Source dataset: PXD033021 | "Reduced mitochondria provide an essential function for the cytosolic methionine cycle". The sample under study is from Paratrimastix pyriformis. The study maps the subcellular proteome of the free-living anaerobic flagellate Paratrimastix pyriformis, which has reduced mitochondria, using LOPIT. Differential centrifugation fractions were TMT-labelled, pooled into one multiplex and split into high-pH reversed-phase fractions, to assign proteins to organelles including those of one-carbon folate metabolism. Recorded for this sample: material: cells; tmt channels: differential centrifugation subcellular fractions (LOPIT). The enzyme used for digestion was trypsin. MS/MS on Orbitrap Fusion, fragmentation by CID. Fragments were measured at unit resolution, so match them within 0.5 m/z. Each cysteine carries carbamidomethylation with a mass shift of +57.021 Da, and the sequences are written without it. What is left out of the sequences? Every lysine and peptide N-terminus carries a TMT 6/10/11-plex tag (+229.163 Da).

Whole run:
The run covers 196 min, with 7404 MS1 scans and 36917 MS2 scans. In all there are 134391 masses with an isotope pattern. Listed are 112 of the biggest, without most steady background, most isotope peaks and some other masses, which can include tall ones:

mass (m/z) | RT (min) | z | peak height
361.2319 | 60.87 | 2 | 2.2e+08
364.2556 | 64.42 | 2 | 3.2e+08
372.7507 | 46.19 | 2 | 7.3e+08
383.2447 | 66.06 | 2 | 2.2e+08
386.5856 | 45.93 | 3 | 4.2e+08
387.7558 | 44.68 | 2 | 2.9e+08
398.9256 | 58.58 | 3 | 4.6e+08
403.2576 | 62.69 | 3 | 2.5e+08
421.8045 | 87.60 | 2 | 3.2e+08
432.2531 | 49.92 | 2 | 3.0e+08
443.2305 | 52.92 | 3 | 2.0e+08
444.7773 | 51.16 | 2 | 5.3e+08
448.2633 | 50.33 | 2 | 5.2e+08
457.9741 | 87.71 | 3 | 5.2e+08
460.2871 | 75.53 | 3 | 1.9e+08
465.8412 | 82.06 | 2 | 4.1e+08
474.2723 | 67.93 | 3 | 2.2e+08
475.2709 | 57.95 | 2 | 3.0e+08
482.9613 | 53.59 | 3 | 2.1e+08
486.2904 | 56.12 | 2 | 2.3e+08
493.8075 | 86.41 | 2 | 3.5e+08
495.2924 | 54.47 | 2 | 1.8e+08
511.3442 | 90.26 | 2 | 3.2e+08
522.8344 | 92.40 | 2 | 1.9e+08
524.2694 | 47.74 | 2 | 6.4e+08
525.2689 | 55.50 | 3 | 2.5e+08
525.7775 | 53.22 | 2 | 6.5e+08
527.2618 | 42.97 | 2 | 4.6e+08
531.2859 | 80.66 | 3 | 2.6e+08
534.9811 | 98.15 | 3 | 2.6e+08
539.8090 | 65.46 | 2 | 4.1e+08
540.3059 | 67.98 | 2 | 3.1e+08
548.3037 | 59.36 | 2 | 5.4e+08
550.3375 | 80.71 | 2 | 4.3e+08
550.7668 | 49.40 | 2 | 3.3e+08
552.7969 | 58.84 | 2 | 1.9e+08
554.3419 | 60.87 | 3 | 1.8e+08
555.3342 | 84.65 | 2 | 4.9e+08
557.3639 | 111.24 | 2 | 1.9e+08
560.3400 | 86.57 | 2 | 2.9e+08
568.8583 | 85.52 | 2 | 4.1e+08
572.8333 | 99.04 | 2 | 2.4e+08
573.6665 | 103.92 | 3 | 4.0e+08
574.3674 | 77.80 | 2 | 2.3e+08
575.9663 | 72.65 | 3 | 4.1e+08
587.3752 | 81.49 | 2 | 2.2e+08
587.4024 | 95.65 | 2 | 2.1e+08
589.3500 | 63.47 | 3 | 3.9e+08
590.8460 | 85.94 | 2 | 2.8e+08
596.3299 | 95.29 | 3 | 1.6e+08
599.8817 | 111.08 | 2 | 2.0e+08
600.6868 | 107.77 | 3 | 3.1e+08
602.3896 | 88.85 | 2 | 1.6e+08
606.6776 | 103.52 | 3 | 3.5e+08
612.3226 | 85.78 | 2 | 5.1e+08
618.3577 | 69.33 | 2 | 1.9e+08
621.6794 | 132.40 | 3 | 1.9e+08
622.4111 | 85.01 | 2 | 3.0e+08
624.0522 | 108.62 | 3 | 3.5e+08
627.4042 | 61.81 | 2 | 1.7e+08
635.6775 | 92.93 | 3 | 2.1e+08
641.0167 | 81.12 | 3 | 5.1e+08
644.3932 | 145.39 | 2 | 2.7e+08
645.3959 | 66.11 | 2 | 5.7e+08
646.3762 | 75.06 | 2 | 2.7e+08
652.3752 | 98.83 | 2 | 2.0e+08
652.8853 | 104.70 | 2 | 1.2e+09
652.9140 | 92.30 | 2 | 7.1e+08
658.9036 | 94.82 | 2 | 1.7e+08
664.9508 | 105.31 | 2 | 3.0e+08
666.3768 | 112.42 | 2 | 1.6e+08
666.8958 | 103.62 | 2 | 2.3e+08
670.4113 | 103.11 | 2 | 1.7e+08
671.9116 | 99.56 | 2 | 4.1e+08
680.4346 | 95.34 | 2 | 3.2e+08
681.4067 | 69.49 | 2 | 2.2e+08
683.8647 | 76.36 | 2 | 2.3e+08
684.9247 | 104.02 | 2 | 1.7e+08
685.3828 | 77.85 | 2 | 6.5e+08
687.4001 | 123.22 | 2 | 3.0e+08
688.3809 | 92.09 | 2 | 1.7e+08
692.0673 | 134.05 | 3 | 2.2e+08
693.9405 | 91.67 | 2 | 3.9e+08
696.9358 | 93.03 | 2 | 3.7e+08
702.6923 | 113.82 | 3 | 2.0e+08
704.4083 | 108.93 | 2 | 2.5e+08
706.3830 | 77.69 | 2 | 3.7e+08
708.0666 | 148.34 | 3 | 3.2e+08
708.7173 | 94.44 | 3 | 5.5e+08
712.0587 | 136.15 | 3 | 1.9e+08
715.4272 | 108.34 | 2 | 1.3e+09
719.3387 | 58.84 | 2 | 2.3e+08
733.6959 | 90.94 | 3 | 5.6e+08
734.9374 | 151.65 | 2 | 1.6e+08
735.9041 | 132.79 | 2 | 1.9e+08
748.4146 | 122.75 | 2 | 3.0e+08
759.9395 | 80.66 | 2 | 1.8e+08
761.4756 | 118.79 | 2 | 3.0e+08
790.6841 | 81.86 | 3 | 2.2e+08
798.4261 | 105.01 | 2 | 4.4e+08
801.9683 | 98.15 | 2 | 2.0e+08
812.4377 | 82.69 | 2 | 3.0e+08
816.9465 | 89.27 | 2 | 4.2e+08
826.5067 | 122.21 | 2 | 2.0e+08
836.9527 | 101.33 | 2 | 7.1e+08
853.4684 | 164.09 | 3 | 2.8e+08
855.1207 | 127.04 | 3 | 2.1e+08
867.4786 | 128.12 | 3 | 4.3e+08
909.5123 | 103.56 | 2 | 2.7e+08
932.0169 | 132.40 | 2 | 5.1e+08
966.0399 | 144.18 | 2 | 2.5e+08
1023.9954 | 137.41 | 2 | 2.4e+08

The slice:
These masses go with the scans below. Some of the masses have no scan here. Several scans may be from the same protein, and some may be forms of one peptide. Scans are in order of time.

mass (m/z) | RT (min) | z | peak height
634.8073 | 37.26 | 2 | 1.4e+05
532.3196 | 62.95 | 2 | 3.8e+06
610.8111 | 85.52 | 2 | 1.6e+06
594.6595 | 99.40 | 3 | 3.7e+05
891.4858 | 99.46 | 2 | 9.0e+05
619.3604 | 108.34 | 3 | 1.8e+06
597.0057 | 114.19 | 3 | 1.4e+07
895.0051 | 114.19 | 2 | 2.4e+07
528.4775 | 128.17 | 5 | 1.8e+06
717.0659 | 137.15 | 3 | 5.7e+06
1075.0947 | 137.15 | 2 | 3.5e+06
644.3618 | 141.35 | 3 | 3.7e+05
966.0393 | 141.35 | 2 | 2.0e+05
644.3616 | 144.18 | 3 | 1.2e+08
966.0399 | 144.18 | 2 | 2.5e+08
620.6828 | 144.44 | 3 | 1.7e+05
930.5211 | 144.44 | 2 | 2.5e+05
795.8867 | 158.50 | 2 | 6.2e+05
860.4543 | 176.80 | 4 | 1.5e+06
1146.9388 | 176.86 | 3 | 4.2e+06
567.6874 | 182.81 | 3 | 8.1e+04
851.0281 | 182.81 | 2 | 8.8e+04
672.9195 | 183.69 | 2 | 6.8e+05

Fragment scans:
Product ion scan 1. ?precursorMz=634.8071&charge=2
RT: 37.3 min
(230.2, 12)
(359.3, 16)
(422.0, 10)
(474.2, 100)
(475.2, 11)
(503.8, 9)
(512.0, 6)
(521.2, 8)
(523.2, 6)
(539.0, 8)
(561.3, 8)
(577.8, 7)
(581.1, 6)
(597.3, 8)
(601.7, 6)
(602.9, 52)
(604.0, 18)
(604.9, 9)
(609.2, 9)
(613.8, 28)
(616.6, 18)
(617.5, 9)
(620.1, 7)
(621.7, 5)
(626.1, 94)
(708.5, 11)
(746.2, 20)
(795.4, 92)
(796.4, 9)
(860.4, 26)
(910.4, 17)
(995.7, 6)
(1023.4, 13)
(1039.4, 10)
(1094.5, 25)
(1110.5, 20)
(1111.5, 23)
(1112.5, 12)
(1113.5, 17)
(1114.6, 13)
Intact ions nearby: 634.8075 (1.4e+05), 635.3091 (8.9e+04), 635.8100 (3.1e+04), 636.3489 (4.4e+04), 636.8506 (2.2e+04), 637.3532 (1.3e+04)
Interpreted peaks: 523.2 [y4] | 708.5 [y6 +AN] | 795.4 [y7 +S] | 910.4 [y8 +D] | 359.3 [b1 +E] | 474.2 [b2 +D] | 561.3 [b3 +S] | 860.4 [b6 +ANN] | 1023.4 [b7 +Y] | 1094.5 [b8 +A] | 626.1 [p-18^2+] | 475.2 [b2 isotope] | 796.4 [y7 isotope]
Best candidate: EDSANNYAR (confidence 99%)
Source protein: Tubulin alpha chain (PAPYR_3322, A0ABQ8UMB2)

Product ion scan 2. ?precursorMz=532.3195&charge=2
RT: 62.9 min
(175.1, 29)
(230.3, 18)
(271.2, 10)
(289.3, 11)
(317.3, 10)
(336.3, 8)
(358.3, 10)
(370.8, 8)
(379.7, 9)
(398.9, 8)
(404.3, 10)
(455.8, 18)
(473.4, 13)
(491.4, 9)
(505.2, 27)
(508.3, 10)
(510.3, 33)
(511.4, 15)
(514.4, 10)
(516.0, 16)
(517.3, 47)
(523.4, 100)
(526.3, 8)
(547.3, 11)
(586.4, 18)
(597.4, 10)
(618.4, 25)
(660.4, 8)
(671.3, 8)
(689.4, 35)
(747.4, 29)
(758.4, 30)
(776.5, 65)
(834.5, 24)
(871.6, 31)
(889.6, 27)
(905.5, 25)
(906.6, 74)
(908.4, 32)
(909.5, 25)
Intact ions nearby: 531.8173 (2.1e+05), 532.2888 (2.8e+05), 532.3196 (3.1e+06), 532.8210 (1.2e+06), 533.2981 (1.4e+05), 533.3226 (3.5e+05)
Interpreted peaks: 175.1 [y1 +R] | 547.3 [y5] | 660.4 [y6 +L] | 747.4 [y7 +S] | 317.3 [b1 +S] | 404.3 [b2 +S] | 517.3 [b3 +L] | 618.4 [b4 +T] | 689.4 [b5 +A] | 776.5 [b6 +S] | 889.6 [b7 +L] | 271.2 [y2-17] | 358.3 [y3-17] | 671.3 [b5-18] | 758.4 [b6-18] | 871.6 [b7-18] | 289.3 [a1] | 523.4 [p-18^2+]
Best candidate: SSLTASLR (confidence 99%)
Source protein: Tubulin alpha chain (PAPYR_3322, A0ABQ8UMB2)

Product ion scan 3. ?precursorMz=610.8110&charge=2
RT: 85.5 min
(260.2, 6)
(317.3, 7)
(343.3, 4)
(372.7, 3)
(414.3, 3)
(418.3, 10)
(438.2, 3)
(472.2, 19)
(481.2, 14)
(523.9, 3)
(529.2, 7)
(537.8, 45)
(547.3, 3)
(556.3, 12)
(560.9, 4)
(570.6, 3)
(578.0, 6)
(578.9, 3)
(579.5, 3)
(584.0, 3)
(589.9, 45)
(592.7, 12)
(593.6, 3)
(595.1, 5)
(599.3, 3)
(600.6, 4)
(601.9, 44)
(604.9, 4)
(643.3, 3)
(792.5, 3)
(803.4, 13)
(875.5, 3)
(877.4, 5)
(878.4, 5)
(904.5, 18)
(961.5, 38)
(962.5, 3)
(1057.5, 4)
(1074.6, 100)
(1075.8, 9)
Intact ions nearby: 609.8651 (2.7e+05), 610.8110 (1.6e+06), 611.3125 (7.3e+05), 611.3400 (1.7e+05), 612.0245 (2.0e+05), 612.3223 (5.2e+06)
Interpreted peaks: 260.2 [y2 +LQ] | 317.3 [y3 +G] | 418.3 [y4 +T] | 878.4 [y8] | 343.3 [b1 +L] | 414.3 [b2 +A] | 643.3 [b4 +DN] | 803.4 [b5 +C] | 904.5 [b6 +T] | 961.5 [b7 +G] | 1074.6 [b8 +L] | 1057.5 [b8-17] | 601.9 [p-18^2+] | 962.5 [b7 isotope] | 1075.8 [b8 isotope]
Best candidate: LADNCTGLQ (confidence 99%)
Source protein: Tubulin alpha chain (PAPYR_3322, A0ABQ8UMB2)

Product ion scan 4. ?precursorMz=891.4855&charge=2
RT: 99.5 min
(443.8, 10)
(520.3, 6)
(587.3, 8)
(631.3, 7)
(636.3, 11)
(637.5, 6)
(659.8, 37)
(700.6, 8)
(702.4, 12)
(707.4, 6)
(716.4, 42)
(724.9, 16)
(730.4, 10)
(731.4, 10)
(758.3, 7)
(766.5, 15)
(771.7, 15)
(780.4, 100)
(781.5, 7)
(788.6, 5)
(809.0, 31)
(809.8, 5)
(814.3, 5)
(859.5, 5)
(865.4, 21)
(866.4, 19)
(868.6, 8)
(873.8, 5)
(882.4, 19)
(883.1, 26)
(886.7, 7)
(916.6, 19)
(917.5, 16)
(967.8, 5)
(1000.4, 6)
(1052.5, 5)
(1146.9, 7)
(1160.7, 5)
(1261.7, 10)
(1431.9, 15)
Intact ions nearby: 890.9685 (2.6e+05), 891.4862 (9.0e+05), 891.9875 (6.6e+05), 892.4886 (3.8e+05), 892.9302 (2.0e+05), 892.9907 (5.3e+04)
Interpreted peaks: 700.6 [b2 +KL] | 771.7 [b3 +A] | 886.7 [b4 +D] | 1160.7 [b6 +NC] | 1261.7 [b7 +T] | 659.8 [b8^2+ +G] | 1431.9 [b9 +L] | 716.4 [b9^2+] | 780.4 [b10^2+ +Q] | 809.0 [b11^2+ +G] | 868.6 [b4-18] | 882.4 [p-18^2+]
Best candidate: KLADNCTGLQGF (confidence 99%)
Source protein: Tubulin alpha chain (PAPYR_3322, A0ABQ8UMB2)

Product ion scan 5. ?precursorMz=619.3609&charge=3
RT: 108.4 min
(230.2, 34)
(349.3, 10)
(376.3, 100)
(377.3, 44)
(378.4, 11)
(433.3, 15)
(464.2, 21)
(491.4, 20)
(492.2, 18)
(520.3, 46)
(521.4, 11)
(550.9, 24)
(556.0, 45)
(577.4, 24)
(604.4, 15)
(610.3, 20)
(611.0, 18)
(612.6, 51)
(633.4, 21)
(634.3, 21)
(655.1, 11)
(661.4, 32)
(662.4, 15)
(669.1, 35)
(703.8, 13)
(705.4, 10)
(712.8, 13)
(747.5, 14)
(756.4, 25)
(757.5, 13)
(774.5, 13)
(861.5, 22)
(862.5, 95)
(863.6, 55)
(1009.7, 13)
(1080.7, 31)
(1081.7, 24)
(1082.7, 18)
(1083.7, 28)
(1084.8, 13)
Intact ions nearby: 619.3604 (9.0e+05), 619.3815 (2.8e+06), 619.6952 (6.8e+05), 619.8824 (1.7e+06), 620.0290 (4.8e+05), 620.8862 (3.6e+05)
Interpreted peaks: 376.3 [y1 +K] | 433.3 [y2 +G] | 520.3 [y3 +S] | 633.4 [y4 +I] | 550.9 [y8^2+] | 756.4 [b4] | 556.0 [b7^2+ +PEQ] | 612.6 [b8^2+ +L] | 669.1 [b9^2+ +I] | 712.8 [b10^2+ +S] | 610.3 [y9-18^2+] | 521.4 [y3 isotope] | 757.5 [b4 isotope]
Best candidate: Q(+0.98)LFHPEQLISGK (confidence 85%); else QLFHPEQ(+0.98)LISGK (confidence 5%)
Same sequence; the site is what is uncertain.
Source protein: Tubulin alpha chain (PAPYR_3322, A0ABQ8UMB2)

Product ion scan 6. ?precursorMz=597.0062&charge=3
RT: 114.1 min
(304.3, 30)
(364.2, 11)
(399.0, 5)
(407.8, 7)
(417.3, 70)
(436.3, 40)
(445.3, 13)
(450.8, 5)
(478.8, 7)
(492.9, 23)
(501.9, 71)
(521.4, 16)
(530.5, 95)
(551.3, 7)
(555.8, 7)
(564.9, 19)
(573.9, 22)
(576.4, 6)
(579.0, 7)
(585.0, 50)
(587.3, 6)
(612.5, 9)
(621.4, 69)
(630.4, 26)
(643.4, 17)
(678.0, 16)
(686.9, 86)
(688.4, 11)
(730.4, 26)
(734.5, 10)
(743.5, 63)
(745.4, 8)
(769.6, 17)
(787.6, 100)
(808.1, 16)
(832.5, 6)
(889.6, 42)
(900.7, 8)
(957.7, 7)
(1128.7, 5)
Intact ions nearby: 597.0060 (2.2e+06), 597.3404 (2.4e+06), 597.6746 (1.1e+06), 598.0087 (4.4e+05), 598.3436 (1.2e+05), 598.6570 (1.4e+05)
Interpreted peaks: 304.3 [y2 +ER] | 417.3 [y3 +L] | 643.4 [y5 +LL] | 730.4 [y6 +S] | 787.6 [y7 +G] | 900.7 [y8 +L] | 450.8 [y8^2+] | 957.7 [y9 +G] | 551.3 [y11^2+ +GS] | 587.3 [b5] | 688.4 [b6 +T] | 745.4 [b7 +G] | 832.5 [b8 +S] | 889.6 [b9 +G] | 501.9 [b10^2+ +L] | 573.9 [b12^2+ +GS] | 686.9 [b14^2+ +LL] | 743.5 [b15^2+ +L] | 808.1 [b16^2+ +E] | 769.6 [y7-18] | 407.8 [b8-18^2+] | 436.3 [b9-18^2+] | 492.9 [b10-18^2+] | 521.4 [b11-18^2+] | 1128.7 [b12-18] | 564.9 [b12-18^2+] | 678.0 [b14-18^2+] | 734.5 [b15-18^2+] | 445.3 [b9^2+ or a3] | 530.5 [y4 or b4] | 621.4 [b13-18^2+ or y13-18^2+] | 630.4 [y13^2+ or b13^2+]
Best candidate: SVGGGTGSGLGSLLLER (confidence 99%)
Source protein: Tubulin alpha chain (PAPYR_3322, A0ABQ8UMB2)

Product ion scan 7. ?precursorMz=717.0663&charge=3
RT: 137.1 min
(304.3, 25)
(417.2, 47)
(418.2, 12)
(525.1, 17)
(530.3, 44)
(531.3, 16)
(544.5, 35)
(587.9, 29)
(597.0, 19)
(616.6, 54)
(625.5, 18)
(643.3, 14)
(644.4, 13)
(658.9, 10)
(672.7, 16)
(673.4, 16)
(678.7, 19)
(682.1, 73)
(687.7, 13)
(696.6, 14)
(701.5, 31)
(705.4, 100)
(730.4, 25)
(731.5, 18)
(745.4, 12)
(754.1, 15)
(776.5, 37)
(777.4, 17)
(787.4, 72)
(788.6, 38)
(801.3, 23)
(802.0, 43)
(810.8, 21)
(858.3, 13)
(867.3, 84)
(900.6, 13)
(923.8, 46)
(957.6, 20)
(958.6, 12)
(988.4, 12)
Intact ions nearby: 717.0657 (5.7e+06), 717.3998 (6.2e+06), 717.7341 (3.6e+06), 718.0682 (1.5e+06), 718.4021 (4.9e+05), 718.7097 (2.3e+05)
Relative to scan 6, this peptide measures about 360.18 Da heavier. The peaks in common include scan 6's y2, y3, y5, y6, y7, y8 and y9. Shifted by that mass, divided by the ion's charge: scan 6's b10^2+ to 682.1 (b13^2+ here), b12^2+ to 754.1 (b15^2+ here), b14^2+ to 867.3 (b17^2+ here), b15^2+ to 923.8 (b18^2+ here).
Interpreted peaks: 304.3 [y2 +ER] | 417.2 [y3 +L] | 530.3 [y4 +L] | 643.3 [y5 +L] | 730.4 [y6 +S] | 787.4 [y7 +G] | 900.6 [y8 +L] | 957.6 [y9 +G] | 658.9 [y14^2+] | 687.7 [y15^2+ +G] | 776.5 [b5] | 597.0 [b11^2+] | 625.5 [b12^2+ +G] | 682.1 [b13^2+ +L] | 754.1 [b15^2+ +GS] | 867.3 [b17^2+ +LL] | 923.8 [b18^2+ +L] | 544.5 [b10-18^2+] | 587.9 [b11-18^2+] | 616.6 [b12-18^2+] | 701.5 [b14-18^2+] | 418.2 [y3 isotope] | 531.3 [y4 isotope] | 777.4 [b5 isotope] | 788.6 [y7 isotope] | 958.6 [y9 isotope]
Best candidate: VFNSVGGGTGSGLGSLLLER (confidence 99%)
Source protein: Tubulin alpha chain (PAPYR_3322, A0ABQ8UMB2)

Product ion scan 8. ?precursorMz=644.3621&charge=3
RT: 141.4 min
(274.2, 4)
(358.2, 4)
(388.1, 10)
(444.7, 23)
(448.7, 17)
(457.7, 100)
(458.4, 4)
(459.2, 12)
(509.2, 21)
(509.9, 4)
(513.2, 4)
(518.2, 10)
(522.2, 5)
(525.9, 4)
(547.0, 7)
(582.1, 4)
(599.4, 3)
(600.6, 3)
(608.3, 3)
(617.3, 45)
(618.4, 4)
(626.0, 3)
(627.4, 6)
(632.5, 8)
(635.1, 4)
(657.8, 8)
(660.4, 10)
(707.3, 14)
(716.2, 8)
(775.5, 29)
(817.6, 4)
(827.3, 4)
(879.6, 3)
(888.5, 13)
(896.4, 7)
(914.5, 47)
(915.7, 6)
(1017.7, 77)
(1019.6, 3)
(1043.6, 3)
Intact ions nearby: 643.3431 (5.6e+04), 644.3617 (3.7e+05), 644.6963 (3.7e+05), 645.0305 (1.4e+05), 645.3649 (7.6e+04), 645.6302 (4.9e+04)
Interpreted peaks: 274.2 [y2 +VR] | 518.2 [y4 +DE] | 617.3 [y5 +V] | 716.2 [y6 +V] | 817.6 [y7 +T] | 914.5 [y8 +P] | 457.7 [y8^2+] | 1043.6 [y9 +E] | 522.2 [y9^2+] | 660.4 [b4] | 775.5 [b5 +D] | 388.1 [b5^2+] | 888.5 [b6 +L] | 444.7 [b6^2+] | 1017.7 [b7 +E] | 509.2 [b7^2+] | 608.3 [b9^2+ +PT] | 657.8 [b10^2+ +V] | 707.3 [b11^2+ +V] | 896.4 [y8-18] | 448.7 [y8-18^2+] | 627.4 [y11-18^2+] | 618.4 [y5 isotope] | 915.7 [y8 isotope]
Best candidate: AVFLDLEPTVVDEVR (confidence 99%)
Source protein: Tubulin alpha chain (PAPYR_3322, A0ABQ8UMB2)

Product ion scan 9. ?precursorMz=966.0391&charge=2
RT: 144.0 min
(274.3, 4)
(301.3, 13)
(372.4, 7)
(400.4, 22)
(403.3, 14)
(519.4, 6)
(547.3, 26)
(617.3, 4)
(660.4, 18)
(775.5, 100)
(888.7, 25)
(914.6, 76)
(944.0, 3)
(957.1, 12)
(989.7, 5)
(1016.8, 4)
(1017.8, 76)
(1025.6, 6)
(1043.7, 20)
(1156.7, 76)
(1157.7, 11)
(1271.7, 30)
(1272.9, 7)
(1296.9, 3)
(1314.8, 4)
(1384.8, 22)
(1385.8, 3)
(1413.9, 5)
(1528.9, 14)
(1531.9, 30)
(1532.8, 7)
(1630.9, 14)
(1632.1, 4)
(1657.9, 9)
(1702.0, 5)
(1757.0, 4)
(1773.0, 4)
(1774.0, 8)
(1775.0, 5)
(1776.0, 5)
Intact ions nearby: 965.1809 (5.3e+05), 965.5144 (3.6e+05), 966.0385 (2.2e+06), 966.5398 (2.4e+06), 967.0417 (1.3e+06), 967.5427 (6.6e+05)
The same neutral mass as scan 8, at another charge, but 3 min later. Recurring here: scan 8's b4, b5, b6, b7, y2, y5, y8 and y9.
Interpreted peaks: 274.3 [y2 +VR] | 403.3 [y3 +E] | 617.3 [y5 +VD] | 914.6 [y8 +PTV] | 1043.7 [y9 +E] | 1156.7 [y10 +L] | 1271.7 [y11 +D] | 1384.8 [y12 +L] | 1531.9 [y13 +F] | 1630.9 [y14 +V] | 301.3 [b1 +A] | 400.4 [b2 +V] | 547.3 [b3 +F] | 660.4 [b4 +L] | 775.5 [b5 +D] | 888.7 [b6 +L] | 1017.8 [b7 +E] | 1314.8 [b10 +PTV] | 1413.9 [b11 +V] | 1528.9 [b12 +D] | 1657.9 [b13 +E] | 1757.0 [b14 +V] | 1025.6 [y9-18] | 1296.9 [b10-18] | 372.4 [a2] | 519.4 [a3] | 989.7 [a7] | 957.1 [p-18^2+] | 1157.7 [y10 isotope] | 1272.9 [y11 isotope] | 1532.8 [y13 isotope] | 1632.1 [y14 isotope]
Best candidate: AVFLDLEPTVVDEVR (confidence 99%)
Source protein: Tubulin alpha chain (PAPYR_3322, A0ABQ8UMB2)

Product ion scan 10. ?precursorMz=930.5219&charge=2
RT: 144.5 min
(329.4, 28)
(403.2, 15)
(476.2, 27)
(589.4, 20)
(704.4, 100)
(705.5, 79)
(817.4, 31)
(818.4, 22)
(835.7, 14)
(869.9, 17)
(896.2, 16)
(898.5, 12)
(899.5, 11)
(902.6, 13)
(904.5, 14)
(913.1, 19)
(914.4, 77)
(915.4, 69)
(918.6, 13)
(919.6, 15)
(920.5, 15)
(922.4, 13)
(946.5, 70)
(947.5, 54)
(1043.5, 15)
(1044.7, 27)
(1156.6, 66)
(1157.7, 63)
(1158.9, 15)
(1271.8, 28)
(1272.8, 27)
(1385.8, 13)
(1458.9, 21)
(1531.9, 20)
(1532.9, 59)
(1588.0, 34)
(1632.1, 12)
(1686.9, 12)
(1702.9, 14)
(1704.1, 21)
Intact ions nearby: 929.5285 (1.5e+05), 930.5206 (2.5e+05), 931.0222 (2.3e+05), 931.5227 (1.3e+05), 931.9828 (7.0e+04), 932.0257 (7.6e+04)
Against scan 9, this peptide measures about 71.03 Da lighter. Recurring here: that scan's y3, y8, y9, y10, y11 and y13. Shifted by that mass: scan 9's b3 to 476.2 (b2 here), b4 to 589.4 (b3 here), b5 to 704.4 (b4 here), b7 to 946.5 (b6 here).
Interpreted peaks: 403.2 [y3 +EVR] | 914.4 [y8] | 1043.5 [y9 +E] | 1156.6 [y10 +L] | 1271.8 [y11 +D] | 1531.9 [y13 +FL] | 476.2 [b2 +VF] | 589.4 [b3 +L] | 704.4 [b4 +D] | 946.5 [b6 +LE] | 918.6 [a6] | 817.4 [y7 or b5] | 947.5 [b6 isotope] | 1272.8 [y11 isotope]
Best candidate: VFLDLEPTVVDEVR (confidence 99%)
Source protein: Tubulin alpha chain (PAPYR_3322, A0ABQ8UMB2)

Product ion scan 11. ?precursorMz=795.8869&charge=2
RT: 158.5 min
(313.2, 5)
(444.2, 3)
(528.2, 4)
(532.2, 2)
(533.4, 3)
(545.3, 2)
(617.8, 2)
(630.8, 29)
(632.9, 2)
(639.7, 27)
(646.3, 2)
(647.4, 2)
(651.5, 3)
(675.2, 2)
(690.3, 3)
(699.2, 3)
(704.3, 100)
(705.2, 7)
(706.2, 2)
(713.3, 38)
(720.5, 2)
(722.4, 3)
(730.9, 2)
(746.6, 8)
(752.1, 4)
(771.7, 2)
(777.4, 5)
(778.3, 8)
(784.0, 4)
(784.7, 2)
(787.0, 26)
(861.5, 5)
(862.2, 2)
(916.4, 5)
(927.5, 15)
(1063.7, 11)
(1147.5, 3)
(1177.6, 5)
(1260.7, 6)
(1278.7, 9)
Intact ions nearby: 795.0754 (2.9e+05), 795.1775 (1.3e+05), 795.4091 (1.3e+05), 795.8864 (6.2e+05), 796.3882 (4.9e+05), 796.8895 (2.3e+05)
Interpreted peaks: 313.2 [y2 +FF] | 528.2 [y4 +NT] | 746.6 [y6 +AF] | 861.5 [y7 +D] | 1147.5 [y11] | 444.2 [b2 +TI] | 916.4 [b8] | 1063.7 [b9 +F] | 1177.6 [b10 +N] | 1278.7 [b11 +T] | 787.0 [p-18^2+]
Best candidate: TIGGGDDAFNTFF (confidence 99%)
Source protein: Tubulin alpha chain (PAPYR_3322, A0ABQ8UMB2)

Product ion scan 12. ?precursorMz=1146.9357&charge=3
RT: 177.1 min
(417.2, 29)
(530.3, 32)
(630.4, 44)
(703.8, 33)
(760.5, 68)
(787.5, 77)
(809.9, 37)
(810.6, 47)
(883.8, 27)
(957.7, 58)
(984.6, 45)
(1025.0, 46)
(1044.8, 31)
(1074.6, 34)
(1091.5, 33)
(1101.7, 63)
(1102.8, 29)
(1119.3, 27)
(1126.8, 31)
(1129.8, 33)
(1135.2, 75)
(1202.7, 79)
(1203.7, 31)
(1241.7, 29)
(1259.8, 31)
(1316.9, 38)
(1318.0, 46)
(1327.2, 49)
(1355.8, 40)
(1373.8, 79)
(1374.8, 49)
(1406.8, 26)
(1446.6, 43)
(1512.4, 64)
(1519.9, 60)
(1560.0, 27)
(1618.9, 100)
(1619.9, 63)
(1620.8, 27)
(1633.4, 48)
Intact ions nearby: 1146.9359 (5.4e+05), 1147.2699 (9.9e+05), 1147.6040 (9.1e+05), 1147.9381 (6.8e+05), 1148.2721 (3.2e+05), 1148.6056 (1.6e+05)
Compared with scan 7, this peptide measures about 1289.61 Da heavier. Recurring here: that scan's y3, y4, y7 and y9.
Interpreted peaks: 417.2 [y3 +LER] | 530.3 [y4 +L] | 787.5 [y7 +GSL] | 957.7 [y9 +GL] | 1044.8 [y10 +S] | 1101.7 [y11 +G] | 1259.8 [y13 +GT] | 1316.9 [y14 +G] | 1373.8 [y15 +G] | 1074.6 [b8] | 1406.8 [b11 +QGF] | 1519.9 [b12 +L] | 1618.9 [b13 +V] | 883.8 [b14^2+ +F] | 1318.0 [b25-18^2+] | 1119.3 [b20^2+ or y23^2+] | 1202.7 [y12 or b9] | 1560.0 [y17 or b30-17^2+] | 1102.8 [y11 isotope] | 1374.8 [y15 isotope] | 1619.9 [b13 isotope]
Best candidate: LADNCTGLQGFLVFNSVGGGTGSGLGSLLLER (confidence 99%)
Source protein: Tubulin alpha chain (PAPYR_3322, A0ABQ8UMB2)

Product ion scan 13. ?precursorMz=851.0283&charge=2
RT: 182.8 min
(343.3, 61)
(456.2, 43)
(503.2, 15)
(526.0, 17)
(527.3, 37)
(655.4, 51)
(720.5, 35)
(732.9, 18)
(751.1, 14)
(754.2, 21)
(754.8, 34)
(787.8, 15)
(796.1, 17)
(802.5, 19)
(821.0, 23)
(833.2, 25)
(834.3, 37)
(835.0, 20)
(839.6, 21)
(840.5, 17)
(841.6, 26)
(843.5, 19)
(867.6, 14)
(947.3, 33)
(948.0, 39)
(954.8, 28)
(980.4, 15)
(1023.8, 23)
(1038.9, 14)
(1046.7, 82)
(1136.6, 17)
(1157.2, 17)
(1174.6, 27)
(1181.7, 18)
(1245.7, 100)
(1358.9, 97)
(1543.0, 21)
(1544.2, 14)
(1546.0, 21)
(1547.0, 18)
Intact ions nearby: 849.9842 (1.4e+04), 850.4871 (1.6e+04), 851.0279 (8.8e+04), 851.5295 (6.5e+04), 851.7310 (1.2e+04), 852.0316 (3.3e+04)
Interpreted peaks: 834.3 [y8] | 947.3 [y9 +I] | 1046.7 [y10 +V] | 1174.6 [y11 +Q] | 1245.7 [y12 +A] | 1358.9 [y13 +I] | 343.3 [b1 +L] | 456.2 [b2 +I] | 527.3 [b3 +A] | 655.4 [b4 +Q] | 754.8 [b5 +V] | 867.6 [b6 +I] | 954.8 [b7 +S] | 1023.8 [b8-18] | 1136.6 [b9-18] | 839.6 [a6]
Best candidate: LIAQVISSLTASLR (confidence 99%)
Source protein: Tubulin alpha chain (PAPYR_3322, A0ABQ8UMB2)

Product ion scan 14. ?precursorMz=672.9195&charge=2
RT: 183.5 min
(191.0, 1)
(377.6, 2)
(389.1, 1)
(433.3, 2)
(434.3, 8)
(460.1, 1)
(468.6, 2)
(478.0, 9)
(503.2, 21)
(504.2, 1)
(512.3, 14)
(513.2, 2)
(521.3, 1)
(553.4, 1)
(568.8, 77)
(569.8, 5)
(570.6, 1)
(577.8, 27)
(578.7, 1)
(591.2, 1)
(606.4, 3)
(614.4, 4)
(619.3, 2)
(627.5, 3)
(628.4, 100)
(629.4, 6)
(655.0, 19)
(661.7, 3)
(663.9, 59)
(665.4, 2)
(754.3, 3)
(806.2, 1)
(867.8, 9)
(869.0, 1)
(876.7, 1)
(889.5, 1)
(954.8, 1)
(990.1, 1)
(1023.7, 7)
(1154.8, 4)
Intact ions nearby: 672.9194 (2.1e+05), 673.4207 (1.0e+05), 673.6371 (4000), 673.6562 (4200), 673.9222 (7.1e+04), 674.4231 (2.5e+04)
Compared with scan 13, this peptide measures about 356.22 Da lighter. The peaks in common include that scan's b4 and b5. Shifted by that mass: scan 13's y8 to 478.0 (y5 here).
Interpreted peaks: 478.0 [y5] | 655.0 [b4] | 754.3 [b5 +V] | 1154.8 [b9] | 1023.7 [b8-18] | 627.5 [a4] | 663.9 [p-18^2+]
Best candidate: LIAQVISSLTA (confidence 99%)
Source protein: Tubulin alpha chain (PAPYR_3322, A0ABQ8UMB2)

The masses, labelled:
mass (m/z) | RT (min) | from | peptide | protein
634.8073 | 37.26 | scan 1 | EDSANNYAR | Tubulin alpha chain (A0ABQ8UMB2)
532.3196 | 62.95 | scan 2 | SSLTASLR | Tubulin alpha chain (A0ABQ8UMB2)
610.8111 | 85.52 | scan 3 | LADNCTGLQ | Tubulin alpha chain (A0ABQ8UMB2)
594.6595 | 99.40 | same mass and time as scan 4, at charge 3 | KLADNCTGLQGF | Tubulin alpha chain (A0ABQ8UMB2)
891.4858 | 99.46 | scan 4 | KLADNCTGLQGF | Tubulin alpha chain (A0ABQ8UMB2)
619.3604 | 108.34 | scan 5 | Q(+0.98)LFHPEQLISGK (site uncertain) | Tubulin alpha chain (A0ABQ8UMB2)
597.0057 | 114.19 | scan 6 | SVGGGTGSGLGSLLLER | Tubulin alpha chain (A0ABQ8UMB2)
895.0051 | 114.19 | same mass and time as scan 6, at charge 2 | SVGGGTGSGLGSLLLER | Tubulin alpha chain (A0ABQ8UMB2)
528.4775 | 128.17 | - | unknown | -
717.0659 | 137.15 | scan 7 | VFNSVGGGTGSGLGSLLLER | Tubulin alpha chain (A0ABQ8UMB2)
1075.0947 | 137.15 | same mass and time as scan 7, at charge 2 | VFNSVGGGTGSGLGSLLLER | Tubulin alpha chain (A0ABQ8UMB2)
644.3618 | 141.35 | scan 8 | AVFLDLEPTVVDEVR | Tubulin alpha chain (A0ABQ8UMB2)
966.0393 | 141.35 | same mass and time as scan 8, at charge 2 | AVFLDLEPTVVDEVR | Tubulin alpha chain (A0ABQ8UMB2)
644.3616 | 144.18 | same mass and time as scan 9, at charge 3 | AVFLDLEPTVVDEVR | Tubulin alpha chain (A0ABQ8UMB2)
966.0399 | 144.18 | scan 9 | AVFLDLEPTVVDEVR | Tubulin alpha chain (A0ABQ8UMB2)
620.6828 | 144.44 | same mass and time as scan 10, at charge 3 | VFLDLEPTVVDEVR | Tubulin alpha chain (A0ABQ8UMB2)
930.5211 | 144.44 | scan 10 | VFLDLEPTVVDEVR | Tubulin alpha chain (A0ABQ8UMB2)
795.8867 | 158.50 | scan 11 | TIGGGDDAFNTFF | Tubulin alpha chain (A0ABQ8UMB2)
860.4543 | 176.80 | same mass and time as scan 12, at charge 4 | LADNCTGLQGFLVFNSVGGGTGSGLGSLLLER | Tubulin alpha chain (A0ABQ8UMB2)
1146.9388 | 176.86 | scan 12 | LADNCTGLQGFLVFNSVGGGTGSGLGSLLLER | Tubulin alpha chain (A0ABQ8UMB2)
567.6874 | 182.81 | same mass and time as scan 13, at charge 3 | LIAQVISSLTASLR | Tubulin alpha chain (A0ABQ8UMB2)
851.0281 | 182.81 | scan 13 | LIAQVISSLTASLR | Tubulin alpha chain (A0ABQ8UMB2)
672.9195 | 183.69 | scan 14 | LIAQVISSLTA | Tubulin alpha chain (A0ABQ8UMB2)

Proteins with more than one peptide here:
- Scans 1, 2, 3, 4, 5, 6, 7, 8, 9, 10, 11, 12, 13 and 14: 13 peptides of Tubulin alpha chain (PAPYR_3322, A0ABQ8UMB2). These scans cover residues 41-53, 65-79, 85-105, 124-156 and 230-243 of its 458 residues.